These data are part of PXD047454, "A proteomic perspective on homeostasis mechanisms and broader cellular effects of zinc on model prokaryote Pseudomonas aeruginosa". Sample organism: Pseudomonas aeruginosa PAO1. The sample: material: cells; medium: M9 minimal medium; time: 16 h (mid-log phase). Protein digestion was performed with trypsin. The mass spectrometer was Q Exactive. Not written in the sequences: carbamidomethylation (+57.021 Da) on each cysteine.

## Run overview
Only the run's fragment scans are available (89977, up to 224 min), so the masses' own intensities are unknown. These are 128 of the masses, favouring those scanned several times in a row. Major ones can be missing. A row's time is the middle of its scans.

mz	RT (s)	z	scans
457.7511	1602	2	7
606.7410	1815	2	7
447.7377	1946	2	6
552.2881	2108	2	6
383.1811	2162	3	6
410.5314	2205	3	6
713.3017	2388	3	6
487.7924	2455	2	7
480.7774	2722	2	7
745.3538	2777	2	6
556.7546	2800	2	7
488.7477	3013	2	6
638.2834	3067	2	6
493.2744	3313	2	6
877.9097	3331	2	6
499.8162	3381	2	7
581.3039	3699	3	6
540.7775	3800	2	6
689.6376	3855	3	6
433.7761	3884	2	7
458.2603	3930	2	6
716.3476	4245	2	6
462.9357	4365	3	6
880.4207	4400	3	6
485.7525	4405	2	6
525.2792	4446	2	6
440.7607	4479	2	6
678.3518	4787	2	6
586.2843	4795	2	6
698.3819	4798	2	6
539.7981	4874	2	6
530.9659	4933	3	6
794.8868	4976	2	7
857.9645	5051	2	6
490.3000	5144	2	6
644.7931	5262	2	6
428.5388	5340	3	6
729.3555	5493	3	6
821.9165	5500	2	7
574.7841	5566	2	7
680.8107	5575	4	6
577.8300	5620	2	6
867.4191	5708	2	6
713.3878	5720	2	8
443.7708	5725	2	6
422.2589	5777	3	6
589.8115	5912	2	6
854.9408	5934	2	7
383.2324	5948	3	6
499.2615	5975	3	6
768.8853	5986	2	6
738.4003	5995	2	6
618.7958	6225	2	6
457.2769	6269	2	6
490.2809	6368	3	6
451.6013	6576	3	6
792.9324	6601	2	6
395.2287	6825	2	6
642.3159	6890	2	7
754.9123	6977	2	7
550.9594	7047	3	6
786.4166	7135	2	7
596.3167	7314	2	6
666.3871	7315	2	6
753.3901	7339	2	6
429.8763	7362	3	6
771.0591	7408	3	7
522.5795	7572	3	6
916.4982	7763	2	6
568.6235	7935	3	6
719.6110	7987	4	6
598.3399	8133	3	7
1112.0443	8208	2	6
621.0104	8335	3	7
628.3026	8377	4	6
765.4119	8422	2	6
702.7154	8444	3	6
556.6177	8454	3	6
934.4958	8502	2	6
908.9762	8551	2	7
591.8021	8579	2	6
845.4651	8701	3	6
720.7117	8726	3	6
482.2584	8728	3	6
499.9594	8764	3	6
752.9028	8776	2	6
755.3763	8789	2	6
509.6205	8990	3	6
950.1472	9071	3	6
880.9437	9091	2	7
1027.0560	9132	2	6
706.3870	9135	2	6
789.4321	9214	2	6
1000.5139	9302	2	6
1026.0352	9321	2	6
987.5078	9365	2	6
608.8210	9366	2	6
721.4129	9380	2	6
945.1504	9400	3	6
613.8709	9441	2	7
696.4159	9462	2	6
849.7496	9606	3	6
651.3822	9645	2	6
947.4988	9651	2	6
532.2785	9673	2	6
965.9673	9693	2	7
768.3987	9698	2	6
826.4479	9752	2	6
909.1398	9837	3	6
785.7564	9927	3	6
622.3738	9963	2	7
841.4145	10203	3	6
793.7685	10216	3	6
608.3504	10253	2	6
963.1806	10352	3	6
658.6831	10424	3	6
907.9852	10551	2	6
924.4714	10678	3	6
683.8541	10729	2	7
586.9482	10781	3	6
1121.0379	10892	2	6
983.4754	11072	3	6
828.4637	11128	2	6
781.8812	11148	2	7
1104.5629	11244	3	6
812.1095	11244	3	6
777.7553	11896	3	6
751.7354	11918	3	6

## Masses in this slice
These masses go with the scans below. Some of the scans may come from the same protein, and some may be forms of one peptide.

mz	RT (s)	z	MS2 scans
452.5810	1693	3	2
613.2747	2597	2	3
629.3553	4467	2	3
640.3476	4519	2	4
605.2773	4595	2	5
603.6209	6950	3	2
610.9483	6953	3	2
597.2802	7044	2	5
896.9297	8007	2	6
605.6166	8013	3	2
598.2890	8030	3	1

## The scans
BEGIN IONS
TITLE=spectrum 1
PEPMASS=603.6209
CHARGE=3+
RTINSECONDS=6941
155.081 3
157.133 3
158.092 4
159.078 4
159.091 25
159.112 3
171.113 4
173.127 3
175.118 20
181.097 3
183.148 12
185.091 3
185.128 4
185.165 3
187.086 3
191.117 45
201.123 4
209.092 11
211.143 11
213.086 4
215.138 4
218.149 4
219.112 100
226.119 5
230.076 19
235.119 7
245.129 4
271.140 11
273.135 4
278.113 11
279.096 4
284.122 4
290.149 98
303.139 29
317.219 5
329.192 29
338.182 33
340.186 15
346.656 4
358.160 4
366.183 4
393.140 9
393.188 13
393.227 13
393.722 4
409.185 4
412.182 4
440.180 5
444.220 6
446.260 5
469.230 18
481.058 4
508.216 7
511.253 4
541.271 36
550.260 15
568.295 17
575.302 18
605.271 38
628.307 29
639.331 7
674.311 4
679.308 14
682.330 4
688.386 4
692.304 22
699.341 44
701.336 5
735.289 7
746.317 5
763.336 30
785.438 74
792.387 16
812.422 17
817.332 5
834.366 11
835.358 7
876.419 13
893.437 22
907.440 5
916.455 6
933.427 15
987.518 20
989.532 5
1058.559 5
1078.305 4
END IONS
Possible peptides:
1. GGDLNYDVVIASPDAM[Oxidation]R, 0.99
Assignments:
* 699.34 = y7-CH4SO
* 605.27 = y5
* 541.27 = y5-CH4SO
* 763.34 = y7
* 628.31 = y6-CH4SO
* 303.14 = y5^2
* 329.19 = y3-CH4SO
* 692.30 = y6
* 175.12 = y1
* 230.08 = b3
* 812.42 = y8-CH4SO
* 933.43 = b9
* 393.19 = y3
* 876.42 = y8
* 834.37 = b8
* 271.14 = y5-CH4SO^2
* 393.14 = internal NYD
* 508.22 = y4
* 735.29 = b7
* 444.22 = y4-CH4SO
* 746.32 = y7-NH3
* 817.33 = b8-NH3
* 440.18 = b5-NH3
* 158.09 = y1-NH3
* 284.12 = internal PDA
* 346.66 = y6^2
Likely also present: FAAMPIEEVAK (2+), giving y2 218.15, b2 219.11, b3 290.15, y3 317.22, y4 446.26, y5 575.30, y6 688.39, y7 785.44, y9 987.52

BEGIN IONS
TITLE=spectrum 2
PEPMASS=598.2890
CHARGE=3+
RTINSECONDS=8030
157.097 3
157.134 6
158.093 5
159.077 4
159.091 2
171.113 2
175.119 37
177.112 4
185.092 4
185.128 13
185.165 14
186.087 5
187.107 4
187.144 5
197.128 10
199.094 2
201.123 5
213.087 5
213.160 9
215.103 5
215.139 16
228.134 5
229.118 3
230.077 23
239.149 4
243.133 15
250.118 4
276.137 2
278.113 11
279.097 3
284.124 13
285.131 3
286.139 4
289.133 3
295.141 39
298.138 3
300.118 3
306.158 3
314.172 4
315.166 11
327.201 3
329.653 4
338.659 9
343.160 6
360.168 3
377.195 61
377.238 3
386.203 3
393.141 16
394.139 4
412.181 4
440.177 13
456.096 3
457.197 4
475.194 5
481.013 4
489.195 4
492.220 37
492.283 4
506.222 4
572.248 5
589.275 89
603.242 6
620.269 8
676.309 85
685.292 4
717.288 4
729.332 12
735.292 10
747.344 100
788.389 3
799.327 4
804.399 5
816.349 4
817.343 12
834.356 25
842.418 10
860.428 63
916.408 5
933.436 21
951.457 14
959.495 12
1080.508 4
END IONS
Against scan 1, the neutral mass is about 16.00 Da lighter. Shared peaks include that scan's b3, b7, b8, b9 and y1. Shifted by that mass, divided by the ion's charge: that scan's y3 to 377.20, y4 to 492.22, y5 to 589.28, y5^2 to 295.14, y6 to 676.31.
Possible peptides:
1. GGDLNYDVVIASPDAMR, 0.99
Assignments:
* 747.34 = y7
* 589.28 = y5
* 676.31 = y6
* 860.43 = y8
* 377.20 = y3
* 295.14 = y5^2
* 175.12 = y1
* 492.22 = y4
* 834.36 = b8
* 230.08 = b3
* 933.44 = b9
* 393.14 = internal NYD
* 185.17 = internal VI-CO
* 185.13 = internal IA
* 440.18 = b5-NH3
* 284.12 = internal PDA
* 959.50 = y9
* 729.33 = y7-H2O
* 315.17 = a4
* 278.11 = internal NY
* 735.29 = b7
* 842.42 = y8-H2O
* 338.66 = y6^2
* 213.16 = internal VI
* 620.27 = b6
* 157.13 = internal IA-CO
* 603.24 = b6-NH3
* 343.16 = b4
* 475.19 = y4-NH3
* 201.12 = internal DL-CO
* 158.09 = y1-NH3
* 213.09 = internal PD
* 572.25 = y5-NH3
* 916.41 = b9-NH3
* 228.13 = internal LN
* 215.10 = internal DV
* 187.11 = internal DV-CO
* 159.08 = internal AS
* 286.14 = y5-H2O^2
* 816.35 = b8-H2O
* 185.09 = internal SP
* 329.65 = y6-H2O^2
* 314.17 = internal DVV
* 250.12 = internal NY-CO
* 506.22 = internal DLNY
* 717.29 = b7-H2O
* 289.13 = y2-NH3
* 229.12 = internal DL
* 300.12 = internal SPD
* 279.10 = internal YD
* 360.17 = y3-NH3
* 157.10 = internal SP-CO
* 306.16 = y2

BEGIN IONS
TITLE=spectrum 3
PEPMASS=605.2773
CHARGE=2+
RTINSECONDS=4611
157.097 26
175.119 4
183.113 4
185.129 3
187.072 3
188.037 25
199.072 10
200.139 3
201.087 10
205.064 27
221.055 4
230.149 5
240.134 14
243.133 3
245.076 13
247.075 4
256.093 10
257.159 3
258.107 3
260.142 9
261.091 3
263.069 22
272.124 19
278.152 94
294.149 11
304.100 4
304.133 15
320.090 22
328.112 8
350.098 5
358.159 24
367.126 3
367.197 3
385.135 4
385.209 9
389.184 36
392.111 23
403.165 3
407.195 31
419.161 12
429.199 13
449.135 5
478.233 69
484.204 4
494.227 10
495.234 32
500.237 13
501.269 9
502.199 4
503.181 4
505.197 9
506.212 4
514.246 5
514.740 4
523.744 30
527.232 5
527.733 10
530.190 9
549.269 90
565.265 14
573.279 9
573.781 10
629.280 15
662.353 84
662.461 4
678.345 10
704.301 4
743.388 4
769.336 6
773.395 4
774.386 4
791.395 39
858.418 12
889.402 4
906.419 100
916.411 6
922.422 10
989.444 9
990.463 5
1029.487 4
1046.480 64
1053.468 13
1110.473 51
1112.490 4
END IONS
Possible peptides:
1. VGM[Oxidation]DELAAEMK, 0.99
Assignments:
* 906.42 = y8
* 278.15 = y2
* 549.27 = y5
* 662.35 = y6
* 478.23 = y4
* 1046.48 = y10-CH4SO
* 1110.47 = y10
* 791.40 = y7
* 389.18 = y3-H2O
* 495.23 = y9-CH4SO^2
* 407.20 = y3
* 205.06 = internal GM[Oxidation]
* 157.10 = b2
* 358.16 = internal DEL
* 392.11 = internal M[Oxidation]DE
* 263.07 = internal M[Oxidation]D
* 320.09 = internal GM[Oxidation]D
* 272.12 = internal AAE
* 304.13 = b3
* 240.13 = b3-CH4SO
* 245.08 = internal DE
* 429.20 = internal DELA
* 419.16 = b4
* 573.78 = parent-CH4SO^2+i
* 201.09 = internal AE
* 260.14 = y2-H2O
* 505.20 = internal M[Oxidation]DEL
* 530.19 = b5-H2O
* 385.21 = internal ELAA
* 573.28 = parent-CH4SO^2
* 449.14 = internal GM[Oxidation]DE
* 527.23 = y9^2
* 889.40 = y8-NH3
* 484.20 = b5-CH4SO
* 403.17 = internal AAEM
* 185.13 = internal LA
* 261.09 = internal EM
* 243.13 = internal EL

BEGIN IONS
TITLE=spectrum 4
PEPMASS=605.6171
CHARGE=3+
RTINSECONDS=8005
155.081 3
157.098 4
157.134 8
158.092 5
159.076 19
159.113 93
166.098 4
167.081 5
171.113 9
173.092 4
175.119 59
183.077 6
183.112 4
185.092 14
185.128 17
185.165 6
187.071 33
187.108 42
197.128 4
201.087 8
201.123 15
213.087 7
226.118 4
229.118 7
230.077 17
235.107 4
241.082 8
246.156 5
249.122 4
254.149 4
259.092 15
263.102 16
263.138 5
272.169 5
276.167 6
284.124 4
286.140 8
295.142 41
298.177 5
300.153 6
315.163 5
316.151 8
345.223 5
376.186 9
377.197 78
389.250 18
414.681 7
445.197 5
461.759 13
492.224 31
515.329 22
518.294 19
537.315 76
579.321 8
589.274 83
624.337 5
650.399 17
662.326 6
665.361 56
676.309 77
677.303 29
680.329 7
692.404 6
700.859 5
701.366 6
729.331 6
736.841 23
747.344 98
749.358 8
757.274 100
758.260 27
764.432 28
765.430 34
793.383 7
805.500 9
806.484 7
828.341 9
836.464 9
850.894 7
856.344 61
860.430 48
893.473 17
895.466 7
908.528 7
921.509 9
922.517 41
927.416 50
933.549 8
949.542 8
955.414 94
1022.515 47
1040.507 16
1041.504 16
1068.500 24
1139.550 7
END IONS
Against scan 2, the neutral mass is about 21.98 Da heavier. The peaks in common include that scan's y1, y3, y4, y5, y5^2, y6, y7 and y8. Shifted by that mass: scan 2's b7 to 757.27, b8 to 856.34, b9 to 955.41.
Possible peptides:
1. GGDLNYDVVIASPDAMR with a sodium ion in place of a proton (+21.982 Da); the site is not settled, 0.90
Assignments:
* 757.27 = b7
* 747.34 = y7
* 955.41 = b9
* 589.27 = y5
* 377.20 = y3
* 676.31 = y6
* 856.34 = b8
* 175.12 = y1
* 927.42 = a9
* 860.43 = y8
* 295.14 = y5^2
* 187.07 = internal DA
* 492.22 = y4
* 1068.50 = b10
* 736.84 = y13^2
* 159.08 = internal AS
* 185.13 = internal IA
* 230.08 = b3
* 1041.50 = a10+i
* 1040.51 = a10
* 201.12 = internal DL-CO
* 185.09 = internal SP
* 286.14 = y5-H2O^2
* 157.13 = internal IA-CO
* 213.09 = internal PD
* 850.89 = y15^2
* 229.12 = internal DL
* 793.38 = y14^2
* 729.33 = y7-H2O
* 158.09 = y1-NH3
* 167.08 = internal SP-H2O
* 284.12 = internal PDA
* 157.10 = internal SP-CO

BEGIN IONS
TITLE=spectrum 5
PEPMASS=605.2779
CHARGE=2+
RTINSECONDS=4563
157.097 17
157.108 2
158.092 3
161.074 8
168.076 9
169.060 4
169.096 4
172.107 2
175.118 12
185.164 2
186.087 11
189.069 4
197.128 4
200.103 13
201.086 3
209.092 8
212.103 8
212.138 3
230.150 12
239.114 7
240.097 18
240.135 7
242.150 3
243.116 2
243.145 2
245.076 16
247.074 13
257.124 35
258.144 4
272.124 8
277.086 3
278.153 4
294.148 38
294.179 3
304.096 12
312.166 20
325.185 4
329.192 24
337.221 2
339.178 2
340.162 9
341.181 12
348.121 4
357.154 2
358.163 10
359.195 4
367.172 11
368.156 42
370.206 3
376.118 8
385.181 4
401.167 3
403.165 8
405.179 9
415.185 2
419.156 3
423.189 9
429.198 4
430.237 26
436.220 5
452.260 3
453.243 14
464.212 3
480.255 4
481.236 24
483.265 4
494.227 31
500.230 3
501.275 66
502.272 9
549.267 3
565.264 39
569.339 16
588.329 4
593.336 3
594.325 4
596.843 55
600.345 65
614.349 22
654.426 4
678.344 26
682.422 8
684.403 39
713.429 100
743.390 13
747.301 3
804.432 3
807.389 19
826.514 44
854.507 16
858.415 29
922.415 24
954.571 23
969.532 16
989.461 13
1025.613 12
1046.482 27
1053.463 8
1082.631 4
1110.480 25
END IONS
Possible peptides:
1. VGMDELAAEM[Oxidation]K, 0.99
Assignments:
* 565.26 = y5
* 294.15 = y2
* 494.23 = y4
* 858.42 = y8-CH4SO
* 1046.48 = y10-CH4SO
* 678.34 = y6
* 1110.48 = y10
* 922.42 = y8
* 614.35 = y6-CH4SO
* 807.39 = y7
* 157.10 = b2
* 743.39 = y7-CH4SO
* 989.46 = y9-CH4SO
* 230.15 = y2-CH4SO
* 423.19 = y3
* 405.18 = y3-H2O
* 403.17 = b4
* 1053.46 = y9
* 359.20 = y3-CH4SO

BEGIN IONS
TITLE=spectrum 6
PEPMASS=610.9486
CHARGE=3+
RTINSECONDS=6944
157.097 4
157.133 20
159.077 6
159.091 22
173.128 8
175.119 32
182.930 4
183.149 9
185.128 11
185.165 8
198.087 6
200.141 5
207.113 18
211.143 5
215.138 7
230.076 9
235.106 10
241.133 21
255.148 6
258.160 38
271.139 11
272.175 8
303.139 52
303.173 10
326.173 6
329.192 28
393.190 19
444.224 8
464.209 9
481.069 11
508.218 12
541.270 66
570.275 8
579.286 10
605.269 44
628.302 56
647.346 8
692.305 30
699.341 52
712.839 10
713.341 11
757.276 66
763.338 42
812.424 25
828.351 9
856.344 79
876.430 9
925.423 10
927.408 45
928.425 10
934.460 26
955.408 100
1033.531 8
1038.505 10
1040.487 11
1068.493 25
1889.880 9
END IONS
Against scan 4, the neutral mass is about 15.99 Da heavier. Recurring here: scan 4's b3, b7, b8, b9, b10 and y1. Shifted by that mass, divided by the ion's charge: that scan's y3 to 393.19, y4 to 508.22, y5 to 605.27, y5^2 to 303.14, y6 to 692.31.
Possible peptides:
1. GGDLNYDVVIASPDAM[Oxidation]R with a sodium ion in place of a proton (+21.982 Da) (unlocalised), 0.90
Assignments:
* 955.41 = b9
* 856.34 = b8
* 541.27 = y5-CH4SO
* 757.28 = b7
* 628.30 = y6-CH4SO
* 303.14 = y5^2
* 699.34 = y7-CH4SO
* 605.27 = y5
* 763.34 = y7
* 175.12 = y1
* 692.31 = y6
* 329.19 = y3-CH4SO
* 1068.49 = b10
* 812.42 = y8-CH4SO
* 157.13 = internal IA-CO
* 393.19 = y3
* 508.22 = y4
* 185.13 = internal IA
* 271.14 = y5-CH4SO^2
* 828.35 = a8
* 876.43 = y8
* 230.08 = b3
* 159.08 = internal AS

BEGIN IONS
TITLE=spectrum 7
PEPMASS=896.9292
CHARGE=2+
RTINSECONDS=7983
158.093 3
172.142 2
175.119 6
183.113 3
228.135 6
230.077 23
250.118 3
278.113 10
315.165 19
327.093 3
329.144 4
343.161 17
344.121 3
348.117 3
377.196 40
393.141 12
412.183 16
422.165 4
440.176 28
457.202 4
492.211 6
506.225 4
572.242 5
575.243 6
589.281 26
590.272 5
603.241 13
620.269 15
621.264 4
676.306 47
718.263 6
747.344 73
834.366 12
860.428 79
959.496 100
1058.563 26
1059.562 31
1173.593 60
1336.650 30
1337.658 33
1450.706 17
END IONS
Same neutral mass as scan 2, at another charge. The peaks in common include that scan's b8, y1, y3, y5, y6, y7, y8 and y9.
Possible peptides:
1. GGDLNYDVVIASPDAMR, 0.99
Assignments:
* 959.50 = y9
* 860.43 = y8
* 747.34 = y7
* 1173.59 = y11
* 676.31 = y6
* 377.20 = y3
* 1337.66 = y12+i
* 1059.56 = y10+i
* 1336.65 = y12
* 440.18 = b5-NH3
* 589.28 = y5
* 1058.56 = y10
* 230.08 = b3
* 315.17 = a4
* 1450.71 = y13
* 343.16 = b4
* 620.27 = b6
* 603.24 = b6-NH3
* 393.14 = internal NYD
* 834.37 = b8
* 278.11 = internal NY
* 175.12 = y1
* 718.26 = b7-NH3
* 492.21 = internal NYDV
* 228.14 = internal LN
* 457.20 = b5
* 506.23 = internal DLNY
* 158.09 = y1-NH3
* 250.12 = internal NY-CO

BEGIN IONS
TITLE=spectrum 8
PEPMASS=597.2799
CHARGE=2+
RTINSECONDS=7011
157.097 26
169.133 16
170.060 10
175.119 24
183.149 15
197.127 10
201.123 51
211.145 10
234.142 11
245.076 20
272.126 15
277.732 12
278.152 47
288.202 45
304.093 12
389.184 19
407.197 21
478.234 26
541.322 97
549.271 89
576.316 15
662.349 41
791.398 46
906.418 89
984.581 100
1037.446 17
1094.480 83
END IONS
Relative to scan 3, the neutral mass is about 15.99 Da lighter. Shared peaks include scan 3's b2, y2, y3, y4, y5, y6, y7 and y8. Moved by the same mass: scan 3's y10 to 1094.48.
Possible peptides:
1. VGMDELAAEMK, 0.99
Assignments:
* 549.27 = y5
* 906.42 = y8
* 1094.48 = y10
* 278.15 = y2
* 791.40 = y7
* 662.35 = y6
* 157.10 = b2
* 478.23 = y4
* 407.20 = y3
* 245.08 = internal DE
* 389.18 = y3-H2O
* 1037.45 = y9
* 272.13 = internal AAE
* 304.09 = internal GMD

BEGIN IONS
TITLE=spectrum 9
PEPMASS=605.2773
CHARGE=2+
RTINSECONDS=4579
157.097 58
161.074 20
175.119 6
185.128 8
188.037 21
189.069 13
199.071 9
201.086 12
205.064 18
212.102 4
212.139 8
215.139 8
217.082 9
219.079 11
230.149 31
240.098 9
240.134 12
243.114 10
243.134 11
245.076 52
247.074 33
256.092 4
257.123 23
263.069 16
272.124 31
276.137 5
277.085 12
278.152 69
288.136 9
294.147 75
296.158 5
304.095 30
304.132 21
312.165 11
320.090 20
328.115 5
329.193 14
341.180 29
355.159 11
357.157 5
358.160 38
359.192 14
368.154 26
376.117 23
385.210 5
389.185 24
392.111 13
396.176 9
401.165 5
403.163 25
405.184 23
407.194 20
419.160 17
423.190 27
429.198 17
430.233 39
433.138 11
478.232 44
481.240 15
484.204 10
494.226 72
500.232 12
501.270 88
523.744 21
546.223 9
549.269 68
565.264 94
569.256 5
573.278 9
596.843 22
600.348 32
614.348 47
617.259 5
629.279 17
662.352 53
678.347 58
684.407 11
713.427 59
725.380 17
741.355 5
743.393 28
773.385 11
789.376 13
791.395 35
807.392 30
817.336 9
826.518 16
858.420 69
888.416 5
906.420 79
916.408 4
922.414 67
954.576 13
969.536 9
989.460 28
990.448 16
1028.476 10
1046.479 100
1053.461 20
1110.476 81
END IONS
The same precursor as scan 5 and at about the same time. Recurring here: scan 5's y3, y4, y5, y6, y7, y8, y9 and y10.
Possible peptides:
1. VGMDELAAEM[Oxidation]K, 0.90
2. VGM[Oxidation]DELAAEMK, 0.10
Assignments (first sequence):
* 1046.48 = y10-CH4SO
* 565.26 = y5
* 1110.48 = y10
* 294.15 = y2
* 494.23 = y4
* 858.42 = y8-CH4SO
* 922.41 = y8
* 678.35 = y6
* 157.10 = b2
* 614.35 = y6-CH4SO
* 358.16 = internal DEL
* 272.12 = internal AAE
* 230.15 = y2-CH4SO
* 807.39 = y7
* 304.10 = internal GMD
* 743.39 = y7-CH4SO
* 989.46 = y9-CH4SO
* 423.19 = y3
* 403.16 = b4
* 376.12 = internal MDE
* 405.18 = y3-H2O
* 1053.46 = y9
* 429.20 = internal DELA
* 419.16 = internal AAEM[Oxidation]
* 359.19 = y3-CH4SO
* 789.38 = y7-H2O
* 433.14 = internal GMDE
* 573.28 = parent-CH4SO^2
* 288.14 = b3
* 385.21 = internal ELAA
* 276.14 = y2-H2O
* 888.42 = a9
* 916.41 = b9

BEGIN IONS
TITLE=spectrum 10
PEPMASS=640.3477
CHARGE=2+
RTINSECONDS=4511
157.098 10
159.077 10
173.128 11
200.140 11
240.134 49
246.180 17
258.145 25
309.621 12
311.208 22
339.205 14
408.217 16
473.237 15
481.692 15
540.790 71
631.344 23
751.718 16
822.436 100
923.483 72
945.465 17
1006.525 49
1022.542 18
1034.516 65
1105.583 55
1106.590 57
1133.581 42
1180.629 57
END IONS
Possible peptides:
1. VGTVTPDVATAVK plus a sodium ion in place of a proton (+21.982 Da), site not determined, 0.90
Assignments:
* 822.44 = y8
* 923.48 = y9
* 1034.52 = b11
* 1106.59 = y11-NH3
* 1180.63 = y12
* 1105.58 = y11-H2O
* 240.13 = b3-H2O
* 1006.53 = a11
* 1133.58 = b12
* 258.15 = b3
* 631.34 = parent-H2O^2
* 1022.54 = y10
* 945.47 = b10-H2O
* 246.18 = y2
* 339.21 = b4-H2O
* 157.10 = b2
* 159.08 = internal GT

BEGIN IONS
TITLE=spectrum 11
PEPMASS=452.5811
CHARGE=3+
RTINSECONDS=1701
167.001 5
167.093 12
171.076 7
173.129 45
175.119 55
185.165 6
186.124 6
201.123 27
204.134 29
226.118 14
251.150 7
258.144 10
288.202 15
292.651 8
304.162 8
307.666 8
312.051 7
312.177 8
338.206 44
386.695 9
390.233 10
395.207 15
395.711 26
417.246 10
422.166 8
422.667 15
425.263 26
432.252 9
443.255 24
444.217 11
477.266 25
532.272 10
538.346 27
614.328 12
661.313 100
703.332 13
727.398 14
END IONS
Possible peptides:
1. TDKNGIIHSSVGK, 0.90
Assignments:
* 204.13 = y2
* 477.27 = y5
* 614.33 = y6
* 390.23 = y4
* 307.67 = y6^2
* 186.12 = y2-H2O

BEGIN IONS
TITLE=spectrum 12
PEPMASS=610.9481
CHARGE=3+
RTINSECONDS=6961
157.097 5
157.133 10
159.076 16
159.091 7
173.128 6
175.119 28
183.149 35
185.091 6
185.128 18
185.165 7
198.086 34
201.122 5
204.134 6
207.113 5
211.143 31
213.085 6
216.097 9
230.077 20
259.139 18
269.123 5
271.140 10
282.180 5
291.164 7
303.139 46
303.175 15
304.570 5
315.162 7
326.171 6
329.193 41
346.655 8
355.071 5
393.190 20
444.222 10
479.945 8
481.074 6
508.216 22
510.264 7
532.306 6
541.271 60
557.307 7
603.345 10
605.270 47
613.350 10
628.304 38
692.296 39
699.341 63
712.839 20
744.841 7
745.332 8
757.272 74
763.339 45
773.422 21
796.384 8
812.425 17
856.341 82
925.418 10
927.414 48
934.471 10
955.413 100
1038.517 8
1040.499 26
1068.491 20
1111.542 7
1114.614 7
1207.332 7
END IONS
The same precursor as scan 6 and at about the same time. The peaks in common include that scan's b10, y1, y3, y4, y5, y5^2, y6 and y7.
Possible peptides:
1. GGDLNYDVVIASPDAM[Oxidation]R and a sodium ion in place of a proton (+21.982 Da), position not fixed by the fragments, 0.90
Assignments:
* 955.41 = b9
* 856.34 = b8
* 757.27 = b7
* 699.34 = y7-CH4SO
* 541.27 = y5-CH4SO
* 927.41 = a9
* 605.27 = y5
* 303.14 = y5^2
* 763.34 = y7
* 329.19 = y3-CH4SO
* 692.30 = y6
* 628.30 = y6-CH4SO
* 175.12 = y1
* 1040.50 = a10
* 508.22 = y4
* 230.08 = b3
* 393.19 = y3
* 712.84 = y13-CH4SO^2
* 1068.49 = b10
* 185.13 = internal IA
* 812.43 = y8-CH4SO
* 159.08 = internal AS
* 444.22 = y4-CH4SO
* 157.13 = internal IA-CO
* 271.14 = y5-CH4SO^2
* 745.33 = y7-H2O
* 346.66 = y6^2
* 744.84 = y13^2
* 185.09 = internal SP
* 213.09 = internal PD
* 157.10 = internal SP-CO

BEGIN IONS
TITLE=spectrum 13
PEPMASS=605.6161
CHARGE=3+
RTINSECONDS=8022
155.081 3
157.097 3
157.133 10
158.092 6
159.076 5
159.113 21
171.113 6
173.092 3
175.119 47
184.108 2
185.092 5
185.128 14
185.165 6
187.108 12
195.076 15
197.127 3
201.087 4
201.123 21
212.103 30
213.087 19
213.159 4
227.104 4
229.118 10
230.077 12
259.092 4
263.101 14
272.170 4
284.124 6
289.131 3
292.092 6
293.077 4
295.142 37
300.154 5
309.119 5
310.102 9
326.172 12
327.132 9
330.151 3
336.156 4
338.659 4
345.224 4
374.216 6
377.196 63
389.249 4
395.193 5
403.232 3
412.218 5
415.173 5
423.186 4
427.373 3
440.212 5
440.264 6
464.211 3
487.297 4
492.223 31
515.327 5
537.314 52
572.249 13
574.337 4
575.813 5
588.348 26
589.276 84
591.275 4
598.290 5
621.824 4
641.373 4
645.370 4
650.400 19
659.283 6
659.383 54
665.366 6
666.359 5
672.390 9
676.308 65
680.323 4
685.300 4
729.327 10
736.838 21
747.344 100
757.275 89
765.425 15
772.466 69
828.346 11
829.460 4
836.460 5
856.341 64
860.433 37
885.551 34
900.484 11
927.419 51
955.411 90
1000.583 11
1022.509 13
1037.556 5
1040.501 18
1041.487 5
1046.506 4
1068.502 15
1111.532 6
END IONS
The same precursor as scan 4 and at about the same time. The peaks in common include that scan's y3, y4, y5, y5^2, y6, y7, y8 and y13^2.
Possible peptides:
1. GGDLNYDVVIASPDAMR with a sodium ion in place of a proton (+21.982 Da); the site is not settled, 0.90
Assignments:
* 747.34 = y7
* 955.41 = b9
* 757.28 = b7
* 589.28 = y5
* 676.31 = y6
* 856.34 = b8
* 377.20 = y3
* 927.42 = a9
* 175.12 = y1
* 860.43 = y8
* 295.14 = y5^2
* 492.22 = y4
* 201.12 = internal DL-CO
* 736.84 = y13^2
* 213.09 = internal PD
* 1040.50 = a10
* 1068.50 = b10
* 185.13 = internal IA
* 572.25 = y5-NH3
* 230.08 = b3
* 828.35 = a8
* 229.12 = internal DL
* 157.13 = internal IA-CO
* 729.33 = y7-H2O
* 659.28 = y6-NH3
* 284.12 = internal PDA
* 185.17 = internal VI-CO
* 158.09 = y1-NH3
* 185.09 = internal SP
* 159.08 = internal AS
* 598.29 = y11^2
* 338.66 = y6^2
* 213.16 = internal VI
* 157.10 = internal SP-CO
* 289.13 = y2-NH3

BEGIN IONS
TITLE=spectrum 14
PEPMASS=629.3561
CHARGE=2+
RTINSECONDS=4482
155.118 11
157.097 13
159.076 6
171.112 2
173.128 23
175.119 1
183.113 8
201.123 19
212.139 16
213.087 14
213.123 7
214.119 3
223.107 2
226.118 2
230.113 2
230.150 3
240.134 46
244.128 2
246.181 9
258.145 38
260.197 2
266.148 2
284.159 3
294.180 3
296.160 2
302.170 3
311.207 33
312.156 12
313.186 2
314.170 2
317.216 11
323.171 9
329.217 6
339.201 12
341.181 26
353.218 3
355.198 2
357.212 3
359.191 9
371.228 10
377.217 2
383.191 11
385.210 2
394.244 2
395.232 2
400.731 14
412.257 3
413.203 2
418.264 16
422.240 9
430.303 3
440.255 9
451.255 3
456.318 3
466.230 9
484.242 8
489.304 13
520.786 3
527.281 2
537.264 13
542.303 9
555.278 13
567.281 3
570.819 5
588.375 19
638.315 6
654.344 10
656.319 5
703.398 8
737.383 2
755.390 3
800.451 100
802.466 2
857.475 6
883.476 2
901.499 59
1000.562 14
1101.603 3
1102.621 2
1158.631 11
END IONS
Against scan 10, the neutral mass is about 21.98 Da lighter. Shared peaks include scan 10's b2, b3 and y2. Shifted by that mass: that scan's y8 to 800.45, y9 to 901.50, y10 to 1000.56, y12 to 1158.63.
Possible peptides:
1. VGTVTPDVATAVK, 0.99
Assignments:
* 800.45 = y8
* 901.50 = y9
* 240.13 = b3-H2O
* 258.15 = b3
* 173.13 = internal TV-CO
* 201.12 = internal TV
* 588.38 = y6
* 418.26 = y4
* 213.09 = internal PD
* 400.73 = y8^2
* 1000.56 = y10
* 489.30 = y5
* 157.10 = b2
* 555.28 = internal PDVATA
* 312.16 = internal PDV
* 339.20 = b4-H2O
* 383.19 = internal PDVA
* 1158.63 = y12
* 317.22 = y3
* 542.30 = y11-H2O^2
* 440.26 = b5-H2O
* 359.19 = internal GTVT
* 246.18 = y2
* 703.40 = y7
* 183.11 = internal TV-H2O
* 484.24 = internal PDVAT
* 329.22 = a4
* 159.08 = internal GT
* 570.82 = y12-H2O^2
* 284.16 = internal TVT-H2O
* 302.17 = internal TVT
* 451.26 = y9^2
* 357.21 = b4
* 1101.60 = y11
* 230.15 = a3
* 413.20 = internal VTPD
* 883.48 = y9-H2O
* 226.12 = internal ATA-H2O
* 244.13 = internal ATA
* 171.11 = internal VA

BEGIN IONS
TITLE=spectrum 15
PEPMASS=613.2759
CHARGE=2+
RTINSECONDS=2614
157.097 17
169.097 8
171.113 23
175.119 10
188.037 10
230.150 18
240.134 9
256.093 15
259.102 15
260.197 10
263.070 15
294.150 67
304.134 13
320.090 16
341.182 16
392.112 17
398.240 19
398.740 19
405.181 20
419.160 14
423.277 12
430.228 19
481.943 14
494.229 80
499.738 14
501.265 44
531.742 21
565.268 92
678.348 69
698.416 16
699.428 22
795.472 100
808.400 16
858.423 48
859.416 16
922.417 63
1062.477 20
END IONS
Relative to scan 5, the neutral mass is about 16.00 Da heavier. The peaks in common include scan 5's b2, y2, y4, y5, y6 and y8. Moved by the same mass: scan 5's b4 to 419.16.
Possible peptides:
1. VGM[Oxidation]DELAAEM[Oxidation]K, 0.99
Assignments:
* 565.27 = y5
* 494.23 = y4
* 678.35 = y6
* 294.15 = y2
* 922.42 = y8
* 858.42 = y8-CH4SO
* 501.27 = y5-CH4SO
* 1062.48 = y10-CH4SO
* 405.18 = y3-H2O
* 430.23 = y4-CH4SO
* 230.15 = y2-CH4SO
* 392.11 = internal M[Oxidation]DE
* 157.10 = b2
* 320.09 = internal GM[Oxidation]D
* 263.07 = internal M[Oxidation]D
* 419.16 = b4
* 304.13 = b3
* 240.13 = b3-CH4SO

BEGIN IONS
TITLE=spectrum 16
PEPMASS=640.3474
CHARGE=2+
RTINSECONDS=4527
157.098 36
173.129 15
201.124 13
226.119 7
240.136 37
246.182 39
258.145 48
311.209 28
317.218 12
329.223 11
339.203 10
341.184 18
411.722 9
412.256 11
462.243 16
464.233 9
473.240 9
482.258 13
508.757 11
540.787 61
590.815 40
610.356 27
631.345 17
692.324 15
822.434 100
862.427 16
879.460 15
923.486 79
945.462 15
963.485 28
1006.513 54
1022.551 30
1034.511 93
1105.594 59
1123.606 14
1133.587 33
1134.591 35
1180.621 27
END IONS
Same precursor as scan 10 and at about the same time. Recurring here: scan 10's b3, b11, b12, y2, y8, y9, y10 and y12.
Possible peptides:
1. VGTVTPDVATAVK + a sodium ion in place of a proton (+21.982 Da) (site open), 0.90
Assignments:
* 822.43 = y8
* 1034.51 = b11
* 923.49 = y9
* 1105.59 = y11-H2O
* 258.15 = b3
* 590.82 = y12^2
* 246.18 = y2
* 240.14 = b3-H2O
* 157.10 = b2
* 1134.59 = b12+i
* 1133.59 = b12
* 1022.55 = y10
* 963.49 = b10
* 1180.62 = y12
* 631.35 = parent-H2O^2
* 462.24 = y9^2
* 862.43 = b9
* 692.32 = b7
* 173.13 = internal TV-CO
* 945.46 = b10-H2O
* 1123.61 = y11
* 201.12 = internal TV
* 317.22 = y3
* 339.20 = b4-H2O
* 411.72 = y8^2

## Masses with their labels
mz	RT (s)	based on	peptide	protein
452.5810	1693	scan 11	TDKNGIIHSSVGK	rplA
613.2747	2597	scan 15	VGM[Oxidation]DELAAEM[Oxidation]K	rplA
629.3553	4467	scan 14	VGTVTPDVATAVK	rplA
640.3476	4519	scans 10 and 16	VGTVTPDVATAVK and a sodium ion in place of a proton (+21.982 Da), position not fixed by the fragments	rplA
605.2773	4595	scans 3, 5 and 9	VGMDELAAEM[Oxidation]K	rplA
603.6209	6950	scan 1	GGDLNYDVVIASPDAM[Oxidation]R	rplA
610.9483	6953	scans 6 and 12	GGDLNYDVVIASPDAM[Oxidation]R with a sodium ion in place of a proton (+21.982 Da); the site is not settled	rplA
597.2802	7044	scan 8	VGMDELAAEMK	rplA
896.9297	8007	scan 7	GGDLNYDVVIASPDAMR	rplA
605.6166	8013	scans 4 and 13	GGDLNYDVVIASPDAMR with a sodium ion in place of a proton (+21.982 Da); the site is not settled	rplA
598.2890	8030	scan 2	GGDLNYDVVIASPDAMR	rplA

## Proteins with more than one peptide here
- Scans 1, 2, 3, 4, 5, 6, 7, 8, 9, 10, 11, 12, 13, 14, 15 and 16: 4 peptides of Large ribosomal subunit protein uL1 (rplA, Q9HWC6). These scans cover residues 95-122, 142-154 and 165-177 of its 231 residues.